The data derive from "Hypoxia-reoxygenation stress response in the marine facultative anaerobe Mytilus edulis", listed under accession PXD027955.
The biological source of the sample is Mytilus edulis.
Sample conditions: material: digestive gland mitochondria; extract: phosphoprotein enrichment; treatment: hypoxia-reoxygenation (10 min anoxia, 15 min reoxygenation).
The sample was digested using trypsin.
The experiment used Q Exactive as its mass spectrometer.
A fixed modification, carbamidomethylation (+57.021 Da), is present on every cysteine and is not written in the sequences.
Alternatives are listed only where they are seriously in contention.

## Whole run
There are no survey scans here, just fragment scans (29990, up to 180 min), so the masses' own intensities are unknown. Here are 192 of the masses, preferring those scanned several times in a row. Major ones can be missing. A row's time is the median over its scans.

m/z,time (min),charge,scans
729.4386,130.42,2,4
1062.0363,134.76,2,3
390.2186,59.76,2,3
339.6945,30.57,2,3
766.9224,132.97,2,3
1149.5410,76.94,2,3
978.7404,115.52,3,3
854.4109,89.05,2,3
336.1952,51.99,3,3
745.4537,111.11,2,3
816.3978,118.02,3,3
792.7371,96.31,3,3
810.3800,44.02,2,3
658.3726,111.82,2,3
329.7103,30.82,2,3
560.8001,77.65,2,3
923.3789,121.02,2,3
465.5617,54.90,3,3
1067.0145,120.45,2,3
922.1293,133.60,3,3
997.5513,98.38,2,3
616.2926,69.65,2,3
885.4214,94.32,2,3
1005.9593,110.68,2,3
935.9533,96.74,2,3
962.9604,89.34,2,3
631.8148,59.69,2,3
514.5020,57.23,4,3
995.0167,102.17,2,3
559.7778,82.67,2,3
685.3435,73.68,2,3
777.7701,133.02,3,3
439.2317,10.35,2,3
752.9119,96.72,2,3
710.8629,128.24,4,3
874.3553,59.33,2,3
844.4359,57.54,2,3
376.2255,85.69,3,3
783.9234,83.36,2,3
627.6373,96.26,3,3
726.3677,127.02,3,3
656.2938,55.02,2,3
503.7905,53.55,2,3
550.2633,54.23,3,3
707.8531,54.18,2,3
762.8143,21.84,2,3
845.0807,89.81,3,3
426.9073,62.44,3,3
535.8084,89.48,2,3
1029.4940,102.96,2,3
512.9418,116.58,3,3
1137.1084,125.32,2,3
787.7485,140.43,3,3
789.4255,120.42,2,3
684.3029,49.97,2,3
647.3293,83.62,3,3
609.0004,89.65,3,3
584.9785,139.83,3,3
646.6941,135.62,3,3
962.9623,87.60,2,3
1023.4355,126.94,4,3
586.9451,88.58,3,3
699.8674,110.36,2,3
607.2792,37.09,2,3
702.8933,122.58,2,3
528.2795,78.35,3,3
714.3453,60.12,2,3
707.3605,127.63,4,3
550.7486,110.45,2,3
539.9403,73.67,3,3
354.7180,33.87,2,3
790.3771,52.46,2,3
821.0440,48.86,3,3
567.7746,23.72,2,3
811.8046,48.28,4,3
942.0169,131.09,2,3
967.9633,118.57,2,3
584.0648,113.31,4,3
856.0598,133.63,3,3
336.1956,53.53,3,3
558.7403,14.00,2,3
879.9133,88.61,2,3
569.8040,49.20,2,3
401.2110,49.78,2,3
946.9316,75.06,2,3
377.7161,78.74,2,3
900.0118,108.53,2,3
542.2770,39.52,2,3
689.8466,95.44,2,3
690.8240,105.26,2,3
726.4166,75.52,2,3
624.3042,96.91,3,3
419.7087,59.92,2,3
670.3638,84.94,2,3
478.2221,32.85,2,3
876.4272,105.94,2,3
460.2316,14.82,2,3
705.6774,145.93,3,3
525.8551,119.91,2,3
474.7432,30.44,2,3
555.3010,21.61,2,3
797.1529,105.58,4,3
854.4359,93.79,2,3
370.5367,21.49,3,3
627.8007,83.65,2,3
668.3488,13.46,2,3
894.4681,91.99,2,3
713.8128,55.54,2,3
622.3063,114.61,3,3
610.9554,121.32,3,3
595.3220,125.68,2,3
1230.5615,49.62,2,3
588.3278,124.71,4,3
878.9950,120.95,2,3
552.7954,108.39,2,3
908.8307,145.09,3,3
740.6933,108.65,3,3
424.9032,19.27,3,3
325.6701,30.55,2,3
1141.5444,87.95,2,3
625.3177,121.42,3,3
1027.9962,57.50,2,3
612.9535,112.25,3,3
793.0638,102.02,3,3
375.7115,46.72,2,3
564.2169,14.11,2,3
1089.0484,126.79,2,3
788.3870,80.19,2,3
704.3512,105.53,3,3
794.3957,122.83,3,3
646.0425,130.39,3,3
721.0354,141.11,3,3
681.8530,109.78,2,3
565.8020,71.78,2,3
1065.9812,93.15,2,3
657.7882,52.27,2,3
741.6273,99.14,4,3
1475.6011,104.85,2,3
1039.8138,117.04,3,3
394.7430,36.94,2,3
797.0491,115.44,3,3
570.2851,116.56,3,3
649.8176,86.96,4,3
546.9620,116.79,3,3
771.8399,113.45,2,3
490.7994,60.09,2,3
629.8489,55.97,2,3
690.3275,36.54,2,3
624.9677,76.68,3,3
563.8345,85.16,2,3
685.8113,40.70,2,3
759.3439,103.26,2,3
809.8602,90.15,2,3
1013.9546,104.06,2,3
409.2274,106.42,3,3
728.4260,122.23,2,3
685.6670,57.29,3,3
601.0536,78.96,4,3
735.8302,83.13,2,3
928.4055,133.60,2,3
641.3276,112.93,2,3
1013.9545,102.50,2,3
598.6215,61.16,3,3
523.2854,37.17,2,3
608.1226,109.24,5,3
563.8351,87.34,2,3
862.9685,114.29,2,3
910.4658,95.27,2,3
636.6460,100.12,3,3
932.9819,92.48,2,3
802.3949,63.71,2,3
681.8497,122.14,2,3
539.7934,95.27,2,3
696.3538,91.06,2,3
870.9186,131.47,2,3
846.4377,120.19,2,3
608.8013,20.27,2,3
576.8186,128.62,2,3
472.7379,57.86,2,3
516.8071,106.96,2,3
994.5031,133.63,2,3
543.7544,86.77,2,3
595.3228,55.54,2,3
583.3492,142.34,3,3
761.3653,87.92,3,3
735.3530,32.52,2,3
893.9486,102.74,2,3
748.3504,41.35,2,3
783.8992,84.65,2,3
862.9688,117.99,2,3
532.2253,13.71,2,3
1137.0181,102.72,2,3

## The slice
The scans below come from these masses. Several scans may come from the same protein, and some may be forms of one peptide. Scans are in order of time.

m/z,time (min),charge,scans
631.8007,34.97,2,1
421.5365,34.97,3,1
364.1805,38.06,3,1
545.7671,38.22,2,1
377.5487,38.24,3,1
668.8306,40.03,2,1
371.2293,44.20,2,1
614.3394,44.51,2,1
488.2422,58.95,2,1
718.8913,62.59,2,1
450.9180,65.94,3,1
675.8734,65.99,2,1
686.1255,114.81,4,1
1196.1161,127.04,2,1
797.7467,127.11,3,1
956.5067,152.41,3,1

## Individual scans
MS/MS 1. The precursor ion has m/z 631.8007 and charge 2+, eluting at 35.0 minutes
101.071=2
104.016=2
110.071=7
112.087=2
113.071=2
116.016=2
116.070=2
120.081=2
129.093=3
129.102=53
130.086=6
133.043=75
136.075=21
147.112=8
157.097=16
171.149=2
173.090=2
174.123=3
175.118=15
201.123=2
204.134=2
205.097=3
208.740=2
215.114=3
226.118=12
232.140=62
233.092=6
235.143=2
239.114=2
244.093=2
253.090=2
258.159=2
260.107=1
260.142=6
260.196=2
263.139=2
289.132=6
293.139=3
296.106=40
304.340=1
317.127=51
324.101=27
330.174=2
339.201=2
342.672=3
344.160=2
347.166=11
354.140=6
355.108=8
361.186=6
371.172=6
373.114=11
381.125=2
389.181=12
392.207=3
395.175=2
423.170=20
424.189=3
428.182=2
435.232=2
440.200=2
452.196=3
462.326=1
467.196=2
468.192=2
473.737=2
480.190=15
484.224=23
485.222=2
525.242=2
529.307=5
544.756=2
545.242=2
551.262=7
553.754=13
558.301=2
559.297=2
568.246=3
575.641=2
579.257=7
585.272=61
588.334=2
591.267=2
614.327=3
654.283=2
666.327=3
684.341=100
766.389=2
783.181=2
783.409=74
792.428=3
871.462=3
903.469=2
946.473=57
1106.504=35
Suggested sequence: GVCYVVTHDGR
Est. probability: 99%
Not ruled out: none
Ion assignments:
- 110.071: Imm-H
- 112.087: Imm-R-NH3
- 129.102: a2+
- 133.043: Imm-C(cam)
- 136.075: Imm-Y
- 157.097: b2+
- 175.118: y1+
- 201.123: internal-VT
- 215.114: y2-NH3+
- 232.140: y2+
- 235.143: internal-YV-CO
- 239.114: internal-TH
- 253.090: internal-HD
- 260.107: internal-VC
- 263.139: internal-YV
- 289.132: a3+
- 293.139: y5++
- 296.106: internal-CY-CO
- 317.127: b3+
- 324.101: internal-CY
- 342.672: y6++
- 347.166: y3+
- 354.140: internal-THD
- 392.207: y7++
- 423.170: internal-VCY
- 452.196: a4+
- 467.196: y4-NH3+
- 473.737: y8++
- 480.190: b4+
- 484.224: y4+
- 545.242: y9-NH3++
- 551.262: a5+
- 553.754: y9++
- 568.246: y5-NH3+
- 579.257: b5+
- 585.272: y5+
- 666.327: y6-H2O+
- 684.341: y6+
- 766.389: y7-NH3+
- 783.409: y7+
- 946.473: y8+
- 1106.504: y9+

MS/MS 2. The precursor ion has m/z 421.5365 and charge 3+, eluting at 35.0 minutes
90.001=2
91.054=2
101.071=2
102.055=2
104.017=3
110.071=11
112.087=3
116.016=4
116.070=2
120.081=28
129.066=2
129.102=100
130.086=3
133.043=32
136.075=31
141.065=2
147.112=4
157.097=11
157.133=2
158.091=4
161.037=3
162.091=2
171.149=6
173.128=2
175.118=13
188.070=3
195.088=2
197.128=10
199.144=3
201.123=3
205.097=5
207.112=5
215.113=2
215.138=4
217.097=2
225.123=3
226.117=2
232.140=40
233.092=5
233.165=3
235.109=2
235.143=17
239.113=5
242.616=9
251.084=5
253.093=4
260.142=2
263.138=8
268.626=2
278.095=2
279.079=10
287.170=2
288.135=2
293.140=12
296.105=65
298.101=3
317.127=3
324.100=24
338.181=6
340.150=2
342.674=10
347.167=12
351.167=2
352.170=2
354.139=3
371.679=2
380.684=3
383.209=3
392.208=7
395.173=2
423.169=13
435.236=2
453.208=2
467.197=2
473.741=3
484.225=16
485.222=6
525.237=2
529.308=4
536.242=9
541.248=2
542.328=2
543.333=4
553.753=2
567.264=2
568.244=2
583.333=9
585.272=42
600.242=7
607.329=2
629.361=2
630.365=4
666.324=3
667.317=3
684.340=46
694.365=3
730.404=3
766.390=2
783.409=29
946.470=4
The same neutral mass as scan 1, in a different charge state and at about the same time. Recurring here: that scan's y5++, y6+, y6++, y7+, y7++, y8+, y8++ and y9++.
Suggested sequence: GVCYVVTHDGR
Est. probability: 99%
Not ruled out: none
Ion assignments:
- 110.071: Imm-H
- 112.087: Imm-R-NH3
- 129.102: a2+
- 133.043: Imm-C(cam)
- 136.075: Imm-Y
- 157.097: b2+
- 158.091: y1-NH3+
- 171.149: internal-VV-CO
- 173.128: internal-VT-CO
- 175.118: y1+
- 199.144: internal-VV
- 201.123: internal-VT
- 215.113: y2-NH3+
- 232.140: y2+
- 235.143: internal-YV-CO
- 239.113: internal-TH
- 242.616: y4++
- 253.093: internal-HD
- 263.138: internal-YV
- 293.140: y5++
- 296.105: internal-CY-CO
- 317.127: b3+
- 324.100: internal-CY
- 338.181: internal-VTH
- 342.674: y6++
- 347.167: y3+
- 354.139: internal-THD
- 392.208: y7++
- 423.169: internal-VCY
- 453.208: internal-VTHD
- 467.197: y4-NH3+
- 473.741: y8++
- 484.225: y4+
- 553.753: y9++
- 567.264: y5-H2O+
- 568.244: y5-NH3+
- 585.272: y5+
- 666.324: y6-H2O+
- 667.317: y6-NH3+
- 684.340: y6+
- 783.409: y7+
- 946.470: y8+

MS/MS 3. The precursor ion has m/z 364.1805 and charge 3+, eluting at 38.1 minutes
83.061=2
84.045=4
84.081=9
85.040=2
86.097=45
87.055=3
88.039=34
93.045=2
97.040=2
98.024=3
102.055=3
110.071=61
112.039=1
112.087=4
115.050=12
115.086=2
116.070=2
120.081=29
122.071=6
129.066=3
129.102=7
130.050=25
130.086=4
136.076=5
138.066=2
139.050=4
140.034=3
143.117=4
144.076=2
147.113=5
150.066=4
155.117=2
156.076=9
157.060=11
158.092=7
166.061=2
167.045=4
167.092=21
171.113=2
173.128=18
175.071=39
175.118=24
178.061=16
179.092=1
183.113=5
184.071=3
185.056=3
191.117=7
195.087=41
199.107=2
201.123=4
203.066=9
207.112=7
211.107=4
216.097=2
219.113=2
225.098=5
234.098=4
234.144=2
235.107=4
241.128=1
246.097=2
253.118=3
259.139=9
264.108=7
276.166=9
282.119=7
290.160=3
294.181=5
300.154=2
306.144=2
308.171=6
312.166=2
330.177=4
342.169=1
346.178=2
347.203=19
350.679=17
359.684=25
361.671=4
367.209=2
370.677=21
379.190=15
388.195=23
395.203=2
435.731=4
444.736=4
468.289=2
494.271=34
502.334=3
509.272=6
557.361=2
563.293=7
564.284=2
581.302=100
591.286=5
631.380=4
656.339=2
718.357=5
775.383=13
Suggested sequence: DSLGHSFATR
Est. probability: 99%
Not ruled out: none
Ion assignments:
- 86.097: Imm-L/I
- 88.039: a1+
- 110.071: Imm-H
- 112.087: Imm-R-NH3
- 120.081: Imm-F
- 143.117: internal-LG-CO
- 158.092: y1-NH3+
- 167.092: internal-GH-CO
- 171.113: internal-LG
- 173.128: internal-SL-CO
- 175.071: a2+
- 175.118: y1+
- 183.113: internal-SL-H2O
- 185.056: b2-H2O+
- 191.117: internal-FA-CO
- 195.087: internal-GH
- 201.123: internal-SL
- 203.066: b2+
- 207.112: internal-SF-CO
- 219.113: internal-FA
- 225.098: internal-HS
- 235.107: internal-SF
- 259.139: y2-NH3+
- 264.108: internal-GHS-H2O
- 276.166: y2+
- 282.119: internal-GHS
- 306.144: internal-SFA
- 308.171: internal-LGH
- 330.177: y3-NH3+
- 347.203: y3+
- 350.679: y6-H2O++
- 359.684: y6++
- 379.190: y7-H2O++
- 388.195: y7++
- 395.203: internal-SLGH
- 435.731: y8-H2O++
- 444.736: y8++
- 494.271: y4+
- 563.293: y5-H2O+
- 581.302: y5+
- 718.357: y6+
- 775.383: y7+

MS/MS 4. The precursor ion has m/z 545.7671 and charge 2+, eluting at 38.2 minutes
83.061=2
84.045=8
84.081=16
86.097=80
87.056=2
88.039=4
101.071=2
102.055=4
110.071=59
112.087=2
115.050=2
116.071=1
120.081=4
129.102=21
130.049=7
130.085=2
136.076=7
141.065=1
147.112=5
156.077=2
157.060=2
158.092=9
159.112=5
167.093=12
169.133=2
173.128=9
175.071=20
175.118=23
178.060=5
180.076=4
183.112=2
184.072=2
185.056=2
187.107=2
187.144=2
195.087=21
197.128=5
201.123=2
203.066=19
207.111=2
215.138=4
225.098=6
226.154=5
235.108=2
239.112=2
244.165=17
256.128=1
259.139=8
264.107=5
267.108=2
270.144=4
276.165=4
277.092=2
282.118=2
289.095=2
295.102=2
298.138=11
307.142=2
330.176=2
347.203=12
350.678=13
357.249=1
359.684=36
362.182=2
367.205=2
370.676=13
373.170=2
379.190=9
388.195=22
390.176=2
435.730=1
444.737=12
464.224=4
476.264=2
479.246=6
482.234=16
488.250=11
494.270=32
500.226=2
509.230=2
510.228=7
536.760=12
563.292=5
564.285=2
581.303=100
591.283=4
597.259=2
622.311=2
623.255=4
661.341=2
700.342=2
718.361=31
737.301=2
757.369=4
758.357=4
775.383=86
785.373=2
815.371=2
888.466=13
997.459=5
Same neutral mass as scan 3, at another charge and at about the same time. Recurring here: that scan's y3+, y4+, y5+, y6+, y6++, y7+, y7++ and y8++.
Suggested sequence: DSLGHSFATR
Est. probability: 99%
Not ruled out: none
Ion assignments:
- 86.097: Imm-L/I
- 88.039: a1+
- 110.071: Imm-H
- 112.087: Imm-R-NH3
- 120.081: Imm-F
- 158.092: y1-NH3+
- 167.093: internal-GH-CO
- 173.128: internal-SL-CO
- 175.071: a2+
- 175.118: y1+
- 183.112: internal-SL-H2O
- 185.056: b2-H2O+
- 195.087: internal-GH
- 201.123: internal-SL
- 203.066: b2+
- 207.111: internal-SF-CO
- 225.098: internal-HS
- 235.108: internal-SF
- 259.139: y2-NH3+
- 264.107: internal-GHS-H2O
- 276.165: y2+
- 282.118: internal-GHS
- 298.138: b3-H2O+
- 330.176: y3-NH3+
- 347.203: y3+
- 350.678: y6-H2O++
- 359.684: y6++
- 373.170: b4+
- 379.190: y7-H2O++
- 388.195: y7++
- 435.730: y8-H2O++
- 444.737: y8++
- 476.264: y4-H2O+
- 479.246: y9-H2O++
- 482.234: a5+
- 488.250: y9++
- 494.270: y4+
- 510.228: b5+
- 536.760: parent-H2O++
- 563.292: y5-H2O+
- 581.303: y5+
- 597.259: b6+
- 718.361: y6+
- 757.369: y7-H2O+
- 758.357: y7-NH3+
- 775.383: y7+
- 815.371: b8+
- 888.466: y8+

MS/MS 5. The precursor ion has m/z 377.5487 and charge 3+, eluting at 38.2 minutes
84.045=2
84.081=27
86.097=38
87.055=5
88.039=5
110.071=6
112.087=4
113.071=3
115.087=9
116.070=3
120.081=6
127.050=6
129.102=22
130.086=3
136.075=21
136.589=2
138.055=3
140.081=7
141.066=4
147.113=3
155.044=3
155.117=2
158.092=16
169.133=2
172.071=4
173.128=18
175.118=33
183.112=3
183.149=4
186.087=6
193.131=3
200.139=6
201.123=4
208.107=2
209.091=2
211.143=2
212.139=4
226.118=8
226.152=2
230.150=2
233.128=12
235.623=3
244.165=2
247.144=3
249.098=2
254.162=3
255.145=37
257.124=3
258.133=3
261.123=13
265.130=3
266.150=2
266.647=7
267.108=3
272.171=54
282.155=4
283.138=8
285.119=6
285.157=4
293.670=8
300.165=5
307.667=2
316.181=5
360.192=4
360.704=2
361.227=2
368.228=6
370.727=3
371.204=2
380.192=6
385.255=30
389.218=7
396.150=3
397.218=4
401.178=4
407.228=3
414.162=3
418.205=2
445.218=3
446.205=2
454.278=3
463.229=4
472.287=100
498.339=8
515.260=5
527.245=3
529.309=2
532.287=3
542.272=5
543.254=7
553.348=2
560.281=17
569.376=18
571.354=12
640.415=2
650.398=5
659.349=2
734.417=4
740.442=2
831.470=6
Suggested sequence: GNKPYVSLPR
Est. probability: 99%
Not ruled out: none
Ion assignments:
- 84.081: Imm-K-NH3
- 86.097: Imm-L/I
- 87.055: Imm-N
- 112.087: Imm-R-NH3
- 136.075: Imm-Y
- 136.589: y2++
- 155.044: b2-NH3+
- 158.092: y1-NH3+
- 172.071: b2+
- 173.128: internal-SL-CO
- 175.118: y1+
- 183.112: internal-SL-H2O
- 183.149: internal-LP-CO
- 193.131: y3++
- 201.123: internal-SL
- 211.143: internal-LP
- 226.152: internal-KP
- 233.128: internal-PY-CO
- 254.162: y2-H2O+
- 255.145: y2-NH3+
- 261.123: internal-PY
- 272.171: y2+
- 282.155: b3-H2O+
- 283.138: b3-NH3+
- 300.165: b3+
- 360.192: internal-PYV
- 368.228: y3-NH3+
- 380.192: b4-NH3+
- 385.255: y3+
- 389.218: internal-KPY
- 397.218: b4+
- 454.278: y4-H2O+
- 472.287: y4+
- 532.287: a5+
- 542.272: b5-H2O+
- 543.254: b5-NH3+
- 553.348: y5-H2O+
- 560.281: b5+
- 571.354: y5+
- 659.349: b6+
- 734.417: y6+
- 831.470: y7+
Looks chimeric with: NAALPLR, charge 2, m/z 377.73; its peaks: b2+ 186.087, b3+ 257.124, y4+ 498.339, y5+ 569.376, y6+ 640.415

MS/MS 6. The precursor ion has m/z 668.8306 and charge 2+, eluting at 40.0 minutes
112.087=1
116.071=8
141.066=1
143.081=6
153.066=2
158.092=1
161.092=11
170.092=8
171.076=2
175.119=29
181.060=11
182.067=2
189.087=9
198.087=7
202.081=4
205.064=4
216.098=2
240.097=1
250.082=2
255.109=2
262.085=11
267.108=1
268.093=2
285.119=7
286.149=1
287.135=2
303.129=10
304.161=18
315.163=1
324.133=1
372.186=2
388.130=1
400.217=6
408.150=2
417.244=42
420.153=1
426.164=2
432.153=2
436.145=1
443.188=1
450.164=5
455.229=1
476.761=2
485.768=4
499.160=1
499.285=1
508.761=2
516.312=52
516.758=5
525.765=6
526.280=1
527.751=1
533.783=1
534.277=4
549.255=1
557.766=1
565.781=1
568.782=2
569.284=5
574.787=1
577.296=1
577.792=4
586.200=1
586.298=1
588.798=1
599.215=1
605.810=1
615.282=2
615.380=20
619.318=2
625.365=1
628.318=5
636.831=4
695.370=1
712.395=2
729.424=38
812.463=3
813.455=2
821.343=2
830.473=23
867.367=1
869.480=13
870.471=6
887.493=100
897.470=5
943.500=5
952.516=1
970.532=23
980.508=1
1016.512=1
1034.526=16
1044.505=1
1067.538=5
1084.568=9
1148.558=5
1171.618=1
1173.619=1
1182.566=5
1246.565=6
Suggested sequence: TSNM(ox)GTNVVLER
Est. probability: 99%
Not ruled out: none
Ion assignments:
- 112.087: Imm-R-NH3
- 158.092: y1-NH3+
- 161.092: a2+
- 171.076: b2-H2O+
- 175.119: y1+
- 189.087: b2+
- 198.087: internal-TN-H2O
- 202.081: internal-SN
- 205.064: internal-M(ox)G
- 216.098: internal-TN
- 262.085: internal-NM(ox)
- 285.119: b3-H2O+
- 286.149: y2-H2O+
- 287.135: y2-NH3+
- 303.129: b3+
- 304.161: y2+
- 315.163: internal-TNV
- 372.186: internal-GTNV
- 400.217: y3-NH3+
- 417.244: y3+
- 420.153: internal-NM(ox)GT
- 432.153: b4-H2O+
- 443.188: b5-CH4SO+
- 450.164: b4+
- 499.285: y4-NH3+
- 508.761: y9-H2O++
- 516.312: y4+
- 565.781: y10-H2O++
- 574.787: y10++
- 615.380: y5+
- 636.831: parent-CH4SO++
- 712.395: y6-NH3+
- 729.424: y6+
- 812.463: y7-H2O+
- 821.343: b8+
- 830.473: y7+
- 869.480: y8-H2O+
- 870.471: y8-NH3+
- 887.493: y8+
- 970.532: y9-CH4SO+
- 1016.512: y9-H2O+
- 1034.526: y9+
- 1084.568: y10-CH4SO+

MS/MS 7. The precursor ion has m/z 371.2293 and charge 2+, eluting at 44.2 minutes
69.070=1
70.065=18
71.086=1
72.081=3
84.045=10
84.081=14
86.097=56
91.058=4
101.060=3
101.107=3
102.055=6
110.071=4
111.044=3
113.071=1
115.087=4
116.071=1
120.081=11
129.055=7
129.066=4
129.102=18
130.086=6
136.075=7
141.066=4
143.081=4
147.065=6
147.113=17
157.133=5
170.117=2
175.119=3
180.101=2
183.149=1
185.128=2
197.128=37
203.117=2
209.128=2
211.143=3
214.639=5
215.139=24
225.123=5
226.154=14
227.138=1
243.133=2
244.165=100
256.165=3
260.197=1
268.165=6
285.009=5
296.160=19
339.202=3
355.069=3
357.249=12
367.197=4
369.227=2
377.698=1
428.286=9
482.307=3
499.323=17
Suggested sequence: ELAAIPK
Est. probability: 99%
Not ruled out: none
Ion assignments:
- 70.065: Imm-P
- 84.045: Imm-E-H2O
- 84.081: Imm-K-NH3
- 86.097: Imm-L/I
- 101.107: Imm-K
- 102.055: a1+
- 115.087: internal-AA-CO
- 129.102: y1-H2O+
- 130.086: y1-NH3+
- 143.081: internal-AA
- 147.113: y1+
- 157.133: internal-LA-CO
- 183.149: internal-IP-CO
- 185.128: internal-LA
- 211.143: internal-IP
- 215.139: a2+
- 225.123: b2-H2O+
- 226.154: y2-H2O+
- 227.138: y2-NH3+
- 243.133: b2+
- 244.165: y2+
- 256.165: internal-LAA
- 296.160: b3-H2O+
- 357.249: y3+
- 367.197: b4-H2O+
- 428.286: y4+
- 499.323: y5+

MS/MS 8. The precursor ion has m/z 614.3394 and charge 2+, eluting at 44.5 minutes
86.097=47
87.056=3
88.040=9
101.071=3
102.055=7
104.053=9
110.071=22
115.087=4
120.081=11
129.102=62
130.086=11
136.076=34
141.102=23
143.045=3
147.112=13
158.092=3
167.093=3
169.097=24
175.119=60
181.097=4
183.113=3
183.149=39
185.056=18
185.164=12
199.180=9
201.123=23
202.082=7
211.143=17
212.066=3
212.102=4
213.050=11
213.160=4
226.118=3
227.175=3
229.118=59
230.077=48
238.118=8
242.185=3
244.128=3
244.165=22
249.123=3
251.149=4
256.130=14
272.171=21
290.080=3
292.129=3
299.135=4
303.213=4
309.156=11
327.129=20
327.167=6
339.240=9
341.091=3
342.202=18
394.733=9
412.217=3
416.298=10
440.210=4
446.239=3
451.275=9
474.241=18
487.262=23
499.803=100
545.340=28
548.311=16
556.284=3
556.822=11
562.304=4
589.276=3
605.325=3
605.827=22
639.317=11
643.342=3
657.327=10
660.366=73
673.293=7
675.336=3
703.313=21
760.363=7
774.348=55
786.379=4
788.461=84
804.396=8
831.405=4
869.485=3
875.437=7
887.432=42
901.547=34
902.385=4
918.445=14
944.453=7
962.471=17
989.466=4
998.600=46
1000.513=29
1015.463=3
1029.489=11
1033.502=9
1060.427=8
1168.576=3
Suggested sequence: DNPLKDELKR
Est. probability: 99%
Not ruled out: none
Ion assignments:
- 86.097: Imm-L/I
- 87.056: Imm-N
- 88.040: a1+
- 102.055: Imm-E
- 158.092: y1-NH3+
- 175.119: y1+
- 183.149: internal-PL-CO
- 202.082: a2+
- 211.143: internal-PL
- 212.066: b2-H2O+
- 212.102: internal-NP
- 213.050: b2-NH3+
- 230.077: b2+
- 242.185: internal-LK
- 244.128: internal-KD
- 299.135: a3+
- 303.213: y2+
- 327.129: b3+
- 339.240: internal-PLK
- 394.733: y6++
- 412.217: a4+
- 416.298: y3+
- 440.210: b4+
- 451.275: y7++
- 499.803: y8++
- 545.340: y4+
- 548.311: y9-NH3++
- 556.822: y9++
- 605.827: parent-NH3++
- 643.342: y5-NH3+
- 660.366: y5+
- 788.461: y6+
- 901.547: y7+
- 998.600: y8+
Looks chimeric with: VEIIANDQGNR, charge 2, m/z 614.82; its peaks: b2+ 229.118, b3+ 342.202, y4+ 474.241, y6+ 703.313, y7+ 774.348, y8+ 887.432, y9+ 1000.513

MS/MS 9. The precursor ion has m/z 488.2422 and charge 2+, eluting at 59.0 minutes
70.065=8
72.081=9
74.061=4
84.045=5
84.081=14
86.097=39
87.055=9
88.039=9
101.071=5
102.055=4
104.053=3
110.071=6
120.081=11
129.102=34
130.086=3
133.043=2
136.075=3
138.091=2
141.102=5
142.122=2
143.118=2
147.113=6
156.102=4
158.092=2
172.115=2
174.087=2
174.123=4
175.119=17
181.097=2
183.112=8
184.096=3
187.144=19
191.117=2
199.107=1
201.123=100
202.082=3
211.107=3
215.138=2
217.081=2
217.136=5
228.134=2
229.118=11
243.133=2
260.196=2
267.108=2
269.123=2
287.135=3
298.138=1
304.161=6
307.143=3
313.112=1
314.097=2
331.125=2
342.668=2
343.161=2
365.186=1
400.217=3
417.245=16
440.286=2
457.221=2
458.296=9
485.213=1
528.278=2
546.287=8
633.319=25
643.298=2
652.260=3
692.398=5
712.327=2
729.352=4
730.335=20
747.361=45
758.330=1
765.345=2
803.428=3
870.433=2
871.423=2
Suggested sequence: DLNSELER
Est. probability: 99%
Not ruled out: none
Ion assignments:
- 84.045: Imm-E-H2O
- 86.097: Imm-L/I
- 87.055: Imm-N
- 88.039: a1+
- 102.055: Imm-E
- 158.092: y1-NH3+
- 174.087: internal-NS-CO
- 175.119: y1+
- 201.123: a2+
- 202.082: internal-NS
- 211.107: b2-H2O+
- 215.138: internal-EL-CO
- 217.081: internal-SE
- 228.134: internal-LN
- 229.118: b2+
- 243.133: internal-EL
- 287.135: y2-NH3+
- 304.161: y2+
- 313.112: internal-NSE-H2O
- 331.125: internal-NSE
- 343.161: b3+
- 400.217: y3-NH3+
- 417.245: y3+
- 528.278: y4-H2O+
- 546.287: y4+
- 633.319: y5+
- 729.352: y6-H2O+
- 730.335: y6-NH3+
- 747.361: y6+

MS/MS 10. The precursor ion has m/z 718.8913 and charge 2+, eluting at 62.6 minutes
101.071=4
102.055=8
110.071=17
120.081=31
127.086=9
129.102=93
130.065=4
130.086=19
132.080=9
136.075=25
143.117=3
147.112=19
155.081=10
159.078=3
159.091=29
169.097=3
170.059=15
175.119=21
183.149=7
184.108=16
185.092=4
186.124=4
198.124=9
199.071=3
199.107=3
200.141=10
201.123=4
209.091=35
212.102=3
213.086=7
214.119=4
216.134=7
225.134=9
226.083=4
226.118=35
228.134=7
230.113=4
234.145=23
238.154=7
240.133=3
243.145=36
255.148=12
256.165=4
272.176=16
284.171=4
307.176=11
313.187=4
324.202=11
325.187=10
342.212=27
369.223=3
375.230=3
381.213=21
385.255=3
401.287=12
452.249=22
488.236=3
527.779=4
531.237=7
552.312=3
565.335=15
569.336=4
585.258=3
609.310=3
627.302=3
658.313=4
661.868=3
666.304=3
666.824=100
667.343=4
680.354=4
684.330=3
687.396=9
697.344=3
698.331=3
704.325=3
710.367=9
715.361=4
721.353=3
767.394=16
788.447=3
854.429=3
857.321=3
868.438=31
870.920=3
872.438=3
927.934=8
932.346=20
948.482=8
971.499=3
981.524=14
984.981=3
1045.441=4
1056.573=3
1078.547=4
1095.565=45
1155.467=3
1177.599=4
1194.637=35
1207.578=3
Suggested sequence: NKVNLTSDIAFSK
Est. probability: 99%
Not ruled out: none
Ion assignments:
- 120.081: Imm-F
- 129.102: y1-H2O+
- 130.086: y1-NH3+
- 147.112: y1+
- 186.124: internal-VN-CO
- 200.141: internal-NL-CO
- 214.119: internal-VN
- 216.134: y2-H2O+
- 225.134: b2-H2O+
- 226.118: b2-NH3+
- 228.134: internal-NL
- 234.145: y2+
- 243.145: b2+
- 324.202: b3-H2O+
- 325.187: b3-NH3+
- 342.212: b3+
- 381.213: y3+
- 452.249: y4+
- 552.312: b5-NH3+
- 565.335: y5+
- 569.336: b5+
- 661.868: y12++
- 680.354: y6+
- 710.367: parent-NH3++
- 767.394: y7+
- 854.429: b8-H2O+
- 868.438: y8+
- 872.438: b8+
- 981.524: y9+
- 1056.573: b10+
- 1078.547: y10-NH3+
- 1095.565: y10+
- 1177.599: y11-NH3+
- 1194.637: y11+

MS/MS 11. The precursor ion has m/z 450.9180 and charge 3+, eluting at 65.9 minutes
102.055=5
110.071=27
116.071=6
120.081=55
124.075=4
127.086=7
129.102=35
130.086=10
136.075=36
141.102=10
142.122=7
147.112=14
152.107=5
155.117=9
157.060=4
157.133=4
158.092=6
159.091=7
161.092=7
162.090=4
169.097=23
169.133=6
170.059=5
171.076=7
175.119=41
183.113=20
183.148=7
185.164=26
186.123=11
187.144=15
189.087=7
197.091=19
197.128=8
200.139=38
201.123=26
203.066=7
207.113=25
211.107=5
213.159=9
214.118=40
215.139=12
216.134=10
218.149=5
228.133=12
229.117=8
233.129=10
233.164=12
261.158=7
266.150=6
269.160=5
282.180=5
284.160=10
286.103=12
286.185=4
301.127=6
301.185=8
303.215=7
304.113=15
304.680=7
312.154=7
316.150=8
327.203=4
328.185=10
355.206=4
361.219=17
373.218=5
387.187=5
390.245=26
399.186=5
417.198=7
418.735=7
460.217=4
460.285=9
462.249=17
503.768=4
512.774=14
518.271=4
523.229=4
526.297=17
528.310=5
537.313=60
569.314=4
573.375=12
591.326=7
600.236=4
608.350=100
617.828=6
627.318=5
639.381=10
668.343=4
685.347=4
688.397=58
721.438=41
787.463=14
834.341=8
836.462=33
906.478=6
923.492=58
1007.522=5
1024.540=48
Suggested sequence: VNLTSDIAFSKR
Est. probability: 99%
Not ruled out: none
Ion assignments:
- 120.081: Imm-F
- 158.092: y1-NH3+
- 161.092: internal-TS-CO
- 171.076: internal-TS-H2O
- 175.119: y1+
- 186.123: a2+
- 187.144: internal-LT-CO
- 189.087: internal-TS
- 197.091: b2-NH3+
- 197.128: internal-LT-H2O
- 200.139: internal-NL-CO
- 201.123: internal-DI-CO
- 203.066: internal-SD
- 214.118: b2+
- 215.139: internal-LT
- 216.134: internal-SK
- 228.133: internal-NL
- 229.117: internal-DI
- 269.160: y4++
- 286.103: internal-TSD-H2O
- 286.185: y2-NH3+
- 303.215: y2+
- 304.113: internal-TSD
- 304.680: y5++
- 316.150: internal-SDI
- 327.203: b3+
- 361.219: y6++
- 373.218: y3-NH3+
- 387.187: internal-SDIA
- 390.245: y3+
- 417.198: internal-LTSD
- 418.735: y7++
- 462.249: y8++
- 503.768: y9-H2O++
- 512.774: y9++
- 537.313: y4+
- 569.314: y10++
- 591.326: y5-NH3+
- 608.350: y5+
- 617.828: y11-NH3++
- 721.438: y6+
- 836.462: y7+
- 923.492: y8+
- 1007.522: y9-NH3+
- 1024.540: y9+

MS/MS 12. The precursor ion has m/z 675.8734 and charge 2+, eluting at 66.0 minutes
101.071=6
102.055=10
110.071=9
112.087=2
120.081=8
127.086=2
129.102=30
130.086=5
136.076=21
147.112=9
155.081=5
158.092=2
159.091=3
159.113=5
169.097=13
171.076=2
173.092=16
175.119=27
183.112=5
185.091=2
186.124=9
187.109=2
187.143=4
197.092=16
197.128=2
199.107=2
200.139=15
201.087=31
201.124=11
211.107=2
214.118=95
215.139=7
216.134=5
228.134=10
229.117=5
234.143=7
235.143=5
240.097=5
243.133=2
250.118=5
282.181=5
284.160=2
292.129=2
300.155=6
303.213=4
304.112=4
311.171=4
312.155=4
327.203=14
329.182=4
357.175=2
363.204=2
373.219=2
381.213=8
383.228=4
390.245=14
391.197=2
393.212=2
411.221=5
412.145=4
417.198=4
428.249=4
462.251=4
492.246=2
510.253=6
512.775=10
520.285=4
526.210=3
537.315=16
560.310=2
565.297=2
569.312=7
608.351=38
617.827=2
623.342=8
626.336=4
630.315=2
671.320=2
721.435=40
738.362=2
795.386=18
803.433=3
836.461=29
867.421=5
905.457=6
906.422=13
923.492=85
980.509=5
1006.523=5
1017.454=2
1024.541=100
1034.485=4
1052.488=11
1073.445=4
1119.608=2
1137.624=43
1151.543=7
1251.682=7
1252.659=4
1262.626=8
The same neutral mass as scan 11, at another charge and at about the same time. Recurring here: scan 11's y5+, y6+, y7+, y8+, y8++, y9+, y9++ and y10++.
Suggested sequence: VNLTSDIAFSKR
Est. probability: 99%
Not ruled out: none
Ion assignments:
- 112.087: Imm-R-NH3
- 120.081: Imm-F
- 158.092: y1-NH3+
- 175.119: y1+
- 186.124: a2+
- 187.143: internal-LT-CO
- 197.092: b2-NH3+
- 197.128: internal-LT-H2O
- 200.139: internal-NL-CO
- 201.124: internal-DI-CO
- 214.118: b2+
- 215.139: internal-LT
- 216.134: internal-SK
- 228.134: internal-NL
- 229.117: internal-DI
- 300.155: internal-DIA
- 303.213: y2+
- 304.112: internal-TSD
- 311.171: internal-NLT-H2O
- 327.203: b3+
- 329.182: internal-NLT
- 363.204: internal-FSK
- 373.219: y3-NH3+
- 390.245: y3+
- 411.221: b4-NH3+
- 417.198: internal-LTSD
- 428.249: b4+
- 462.251: y8++
- 512.775: y9++
- 520.285: y4-NH3+
- 537.315: y4+
- 560.310: y10-H2O++
- 569.312: y10++
- 608.351: y5+
- 617.827: y11-NH3++
- 626.336: y11++
- 630.315: b6+
- 721.435: y6+
- 836.461: y7+
- 923.492: y8+
- 1006.523: y9-H2O+
- 1024.541: y9+
- 1119.608: y10-H2O+
- 1137.624: y10+

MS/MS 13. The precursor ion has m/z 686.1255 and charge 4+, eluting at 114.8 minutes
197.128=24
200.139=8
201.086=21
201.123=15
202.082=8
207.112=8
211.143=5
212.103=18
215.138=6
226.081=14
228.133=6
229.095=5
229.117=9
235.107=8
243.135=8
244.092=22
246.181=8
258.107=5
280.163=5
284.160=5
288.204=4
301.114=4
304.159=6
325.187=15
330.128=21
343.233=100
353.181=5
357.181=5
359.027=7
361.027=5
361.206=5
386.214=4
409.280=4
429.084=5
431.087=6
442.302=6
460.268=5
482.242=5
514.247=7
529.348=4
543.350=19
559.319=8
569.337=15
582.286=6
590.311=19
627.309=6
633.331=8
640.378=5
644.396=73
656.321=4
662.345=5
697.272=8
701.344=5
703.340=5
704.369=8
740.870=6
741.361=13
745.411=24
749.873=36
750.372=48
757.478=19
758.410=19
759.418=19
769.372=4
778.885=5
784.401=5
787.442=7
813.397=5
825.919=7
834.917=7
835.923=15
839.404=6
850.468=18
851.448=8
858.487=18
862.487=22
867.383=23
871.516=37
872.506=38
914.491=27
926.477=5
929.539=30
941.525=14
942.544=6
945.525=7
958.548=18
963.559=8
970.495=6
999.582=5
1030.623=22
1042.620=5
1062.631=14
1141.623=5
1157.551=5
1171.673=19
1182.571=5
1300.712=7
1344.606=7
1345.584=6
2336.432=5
Suggested sequence: ENLKDKLEGNELDLGLSNLTTVPVK selected as M+2
Est. probability: 98%
Not ruled out: none
Ion assignments:
- 226.081: b2-H2O+
- 244.092: b2+
- 246.181: y2+
- 301.114: internal-EGN
- 343.233: y3+
- 357.181: b3+
- 442.302: y4+
- 543.350: y5+
- 582.286: b5-H2O+
- 627.309: b11-NH3++
- 644.396: y6+
- 740.870: b13-H2O++
- 741.361: b13-NH3++
- 749.873: b13++
- 750.372: b13++ M+1
- 757.478: y7+
- 825.919: b15-H2O++
- 834.917: b15++
- 871.516: y8+
- 926.477: b17-NH3++
- 941.525: y9-NH3+
- 958.548: y9+

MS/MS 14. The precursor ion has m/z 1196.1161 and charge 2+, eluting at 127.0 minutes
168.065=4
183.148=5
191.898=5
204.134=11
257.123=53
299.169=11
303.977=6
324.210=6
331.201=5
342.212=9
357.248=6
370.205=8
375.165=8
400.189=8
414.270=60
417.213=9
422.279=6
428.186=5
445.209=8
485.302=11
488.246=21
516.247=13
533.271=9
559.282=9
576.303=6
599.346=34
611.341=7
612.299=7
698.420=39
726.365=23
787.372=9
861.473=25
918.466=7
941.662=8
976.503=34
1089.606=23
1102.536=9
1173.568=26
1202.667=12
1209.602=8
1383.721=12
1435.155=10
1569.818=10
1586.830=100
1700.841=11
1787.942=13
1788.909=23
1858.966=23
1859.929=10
Suggested sequence: AANLYASNPSAELLDYVNAPIGK
Est. probability: 99%
Not ruled out: none
Ion assignments:
- 204.134: y2+
- 257.123: b3+
- 299.169: internal-ANL
- 342.212: a4+
- 370.205: b4+
- 414.270: y4+
- 485.302: y5+
- 516.247: b5-NH3+
- 533.271: b5+
- 599.346: y6+
- 611.341: internal-PSAELL
- 698.420: y7+
- 787.372: b8-H2O+
- 861.473: y8+
- 976.503: y9+
- 1089.606: y10+
- 1202.667: y11+
- 1569.818: y15-NH3+
- 1586.830: y15+
- 1787.942: y17+
- 1858.966: y18+

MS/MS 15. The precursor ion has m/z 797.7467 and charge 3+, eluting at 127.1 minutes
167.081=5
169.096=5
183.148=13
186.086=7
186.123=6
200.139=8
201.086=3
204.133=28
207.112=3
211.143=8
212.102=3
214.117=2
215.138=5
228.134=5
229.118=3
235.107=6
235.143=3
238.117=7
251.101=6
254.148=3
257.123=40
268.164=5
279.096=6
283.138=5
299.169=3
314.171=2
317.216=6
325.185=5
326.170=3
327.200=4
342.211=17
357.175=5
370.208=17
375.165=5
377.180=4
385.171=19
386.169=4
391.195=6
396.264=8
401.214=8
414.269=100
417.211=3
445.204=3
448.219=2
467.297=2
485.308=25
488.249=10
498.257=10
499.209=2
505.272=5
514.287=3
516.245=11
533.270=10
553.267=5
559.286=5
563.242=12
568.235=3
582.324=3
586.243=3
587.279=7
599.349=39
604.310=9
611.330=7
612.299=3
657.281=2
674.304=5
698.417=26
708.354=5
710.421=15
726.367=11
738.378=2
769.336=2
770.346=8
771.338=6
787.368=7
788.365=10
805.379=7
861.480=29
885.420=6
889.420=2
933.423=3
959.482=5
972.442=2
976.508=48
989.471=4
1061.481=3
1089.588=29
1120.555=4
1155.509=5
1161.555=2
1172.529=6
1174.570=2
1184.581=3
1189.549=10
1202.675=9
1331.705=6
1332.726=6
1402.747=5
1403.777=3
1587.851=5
The same neutral mass as scan 14, at another charge and at about the same time. Recurring here: that scan's y4+, y5+, y6+, y7+, y8+, y9+, y10+ and y11+.
Suggested sequence: AANLYASNPSAELLDYVNAPIGK
Est. probability: 99%
Not ruled out: none
Ion assignments:
- 169.096: internal-AP
- 183.148: internal-PI-CO
- 186.086: internal-AN
- 186.123: y2-H2O+
- 200.139: internal-NL-CO
- 201.086: internal-AE
- 204.133: y2+
- 207.112: internal-YA-CO
- 211.143: internal-PI
- 212.102: internal-NP
- 214.117: internal-VN
- 228.134: internal-NL
- 229.118: internal-LD
- 235.107: internal-YA
- 251.101: internal-DY-CO
- 257.123: b3+
- 268.164: internal-PIG
- 279.096: internal-DY
- 283.138: internal-NAP
- 299.169: internal-ANL
- 314.171: internal-AEL
- 317.216: y3+
- 342.211: a4+
- 370.208: b4+
- 377.180: internal-YVN
- 385.171: internal-PSAE
- 391.195: internal-NLY
- 414.269: y4+
- 448.219: internal-YVNA
- 485.308: y5+
- 498.257: internal-PSAEL
- 505.272: a5+
- 516.245: b5-NH3+
- 533.270: b5+
- 582.324: y6-NH3+
- 587.279: b6-NH3+
- 599.349: y6+
- 604.310: b6+
- 674.304: b7-NH3+
- 698.417: y7+
- 787.368: b8-H2O+
- 805.379: b8+
- 861.480: y8+
- 959.482: y9-NH3+
- 972.442: b10-NH3+
- 976.508: y9+
- 989.471: b10+
- 1089.588: y10+
- 1161.555: a12+
- 1172.529: b12-NH3+
- 1189.549: b12+
- 1202.675: y11+
- 1331.705: y12+
- 1402.747: y13+

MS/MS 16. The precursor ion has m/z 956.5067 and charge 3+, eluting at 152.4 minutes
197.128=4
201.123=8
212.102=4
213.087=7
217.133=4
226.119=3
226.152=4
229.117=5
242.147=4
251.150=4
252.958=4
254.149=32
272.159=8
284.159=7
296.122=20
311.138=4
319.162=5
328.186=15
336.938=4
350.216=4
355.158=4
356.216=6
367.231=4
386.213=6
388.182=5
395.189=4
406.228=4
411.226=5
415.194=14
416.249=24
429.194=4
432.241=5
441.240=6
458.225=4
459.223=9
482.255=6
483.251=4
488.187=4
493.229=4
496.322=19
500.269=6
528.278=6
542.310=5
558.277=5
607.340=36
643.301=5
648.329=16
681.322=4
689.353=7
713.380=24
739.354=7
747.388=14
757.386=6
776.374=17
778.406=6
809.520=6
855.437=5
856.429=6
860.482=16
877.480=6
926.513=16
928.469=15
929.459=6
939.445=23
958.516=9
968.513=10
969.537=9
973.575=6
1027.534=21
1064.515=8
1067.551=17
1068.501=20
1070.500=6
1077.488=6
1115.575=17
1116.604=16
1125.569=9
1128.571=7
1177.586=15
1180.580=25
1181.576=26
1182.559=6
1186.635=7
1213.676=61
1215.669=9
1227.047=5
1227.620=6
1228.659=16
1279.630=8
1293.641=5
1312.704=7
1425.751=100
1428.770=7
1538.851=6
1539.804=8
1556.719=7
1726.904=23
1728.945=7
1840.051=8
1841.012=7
Suggested sequence: ATVLDLSNNVISTLPDPFCTLVHLVK selected as M+1
Est. probability: 45%
Not ruled out: ATVLDLSNN(deam)VISTLPDPFCTLVHLVK (confidence 30%); ATVLDLSN(deam)NVISTLPDPFCTLVHLVK (confidence 5%); something else (confidence 20%)
Ion assignments for the first candidate:
- 254.149: b3-H2O+
- 272.159: b3+
- 328.186: internal-VLD
- 350.216: internal-LVH
- 367.231: b4-H2O+
- 415.194: internal-SNNV
- 441.240: internal-NNVI
- 482.255: b5-H2O+
- 496.322: y4+
- 500.269: b5+
- 607.340: y10++
- 713.380: y12++
- 809.520: y7+
- 855.437: y15-NH3++
- 928.469: b9+
- 969.537: y8+
- 1027.534: b10+
- 1116.604: y9+
- 1213.676: y10+
- 1425.751: y12+
- 1538.851: b15+
- 1726.904: y15+

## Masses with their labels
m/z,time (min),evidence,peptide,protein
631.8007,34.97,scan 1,GVCYVVTHDGR,40S ribosomal protein S4 (A0A8S3QPG8)
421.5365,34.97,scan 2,GVCYVVTHDGR,40S ribosomal protein S4 (A0A8S3QPG8)
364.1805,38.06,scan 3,DSLGHSFATR,40S ribosomal protein S4 (A0A8S3QPG8)
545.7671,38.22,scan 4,DSLGHSFATR,40S ribosomal protein S4 (A0A8S3QPG8)
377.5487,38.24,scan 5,GNKPYVSLPR,40S ribosomal protein S4 (A0A8S3QPG8)
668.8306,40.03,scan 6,TSNM(ox)GTNVVLER,Large ribosomal subunit protein eL22 (A0A8S3PTP6)
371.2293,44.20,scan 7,ELAAIPK,Leucine-rich repeat-containing protein 59 (A0A8S3SCM0)
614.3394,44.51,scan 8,DNPLKDELKR,Leucine-rich repeat-containing protein 59 (A0A8S3SCM0)
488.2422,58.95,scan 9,DLNSELER,Leucine-rich repeat-containing protein 59 (A0A8S3SCM0)
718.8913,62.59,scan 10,NKVNLTSDIAFSK,Large ribosomal subunit protein eL22 (A0A8S3PTP6)
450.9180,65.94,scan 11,VNLTSDIAFSKR,Large ribosomal subunit protein eL22 (A0A8S3PTP6)
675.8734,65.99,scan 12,VNLTSDIAFSKR,Large ribosomal subunit protein eL22 (A0A8S3PTP6)
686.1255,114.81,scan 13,ENLKDKLEGNELDLGLSNLTTVPVK selected as M+2,Leucine-rich repeat-containing protein 59 (A0A8S3SCM0)
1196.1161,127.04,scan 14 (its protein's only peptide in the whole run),AANLYASNPSAELLDYVNAPIGK,hydroxyacid-oxoacid transhydrogenase (A0A8S3U136) (rests on one peptide)
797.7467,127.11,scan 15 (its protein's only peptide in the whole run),AANLYASNPSAELLDYVNAPIGK,hydroxyacid-oxoacid transhydrogenase (A0A8S3U136) (rests on one peptide)
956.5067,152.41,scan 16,ATVLDLSNNVISTLPDPFCTLVHLVK selected as M+1 (modification uncertain),Leucine-rich repeat-containing protein 59 (A0A8S3SCM0)

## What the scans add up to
- Scans 1, 2, 3, 4 and 5: 3 peptides of 40S ribosomal protein S4 (MEDL_13267, A0A8S3QPG8). These scans cover residues 136-146, 213-222 and 232-241 of its 260 residues.
- Scans 6, 10, 11 and 12: 3 peptides of Large ribosomal subunit protein eL22 (MEDL_2875, A0A8S3PTP6). These scans cover residues 135-146 and 149-162 of its 210 residues.
- Scans 7, 8, 9, 13 and 16: 5 peptides of Leucine-rich repeat-containing protein 59 (MEDL_29533, A0A8S3SCM0). These scans cover residues 4-61, 112-121 and 145-152 of its 291 residues.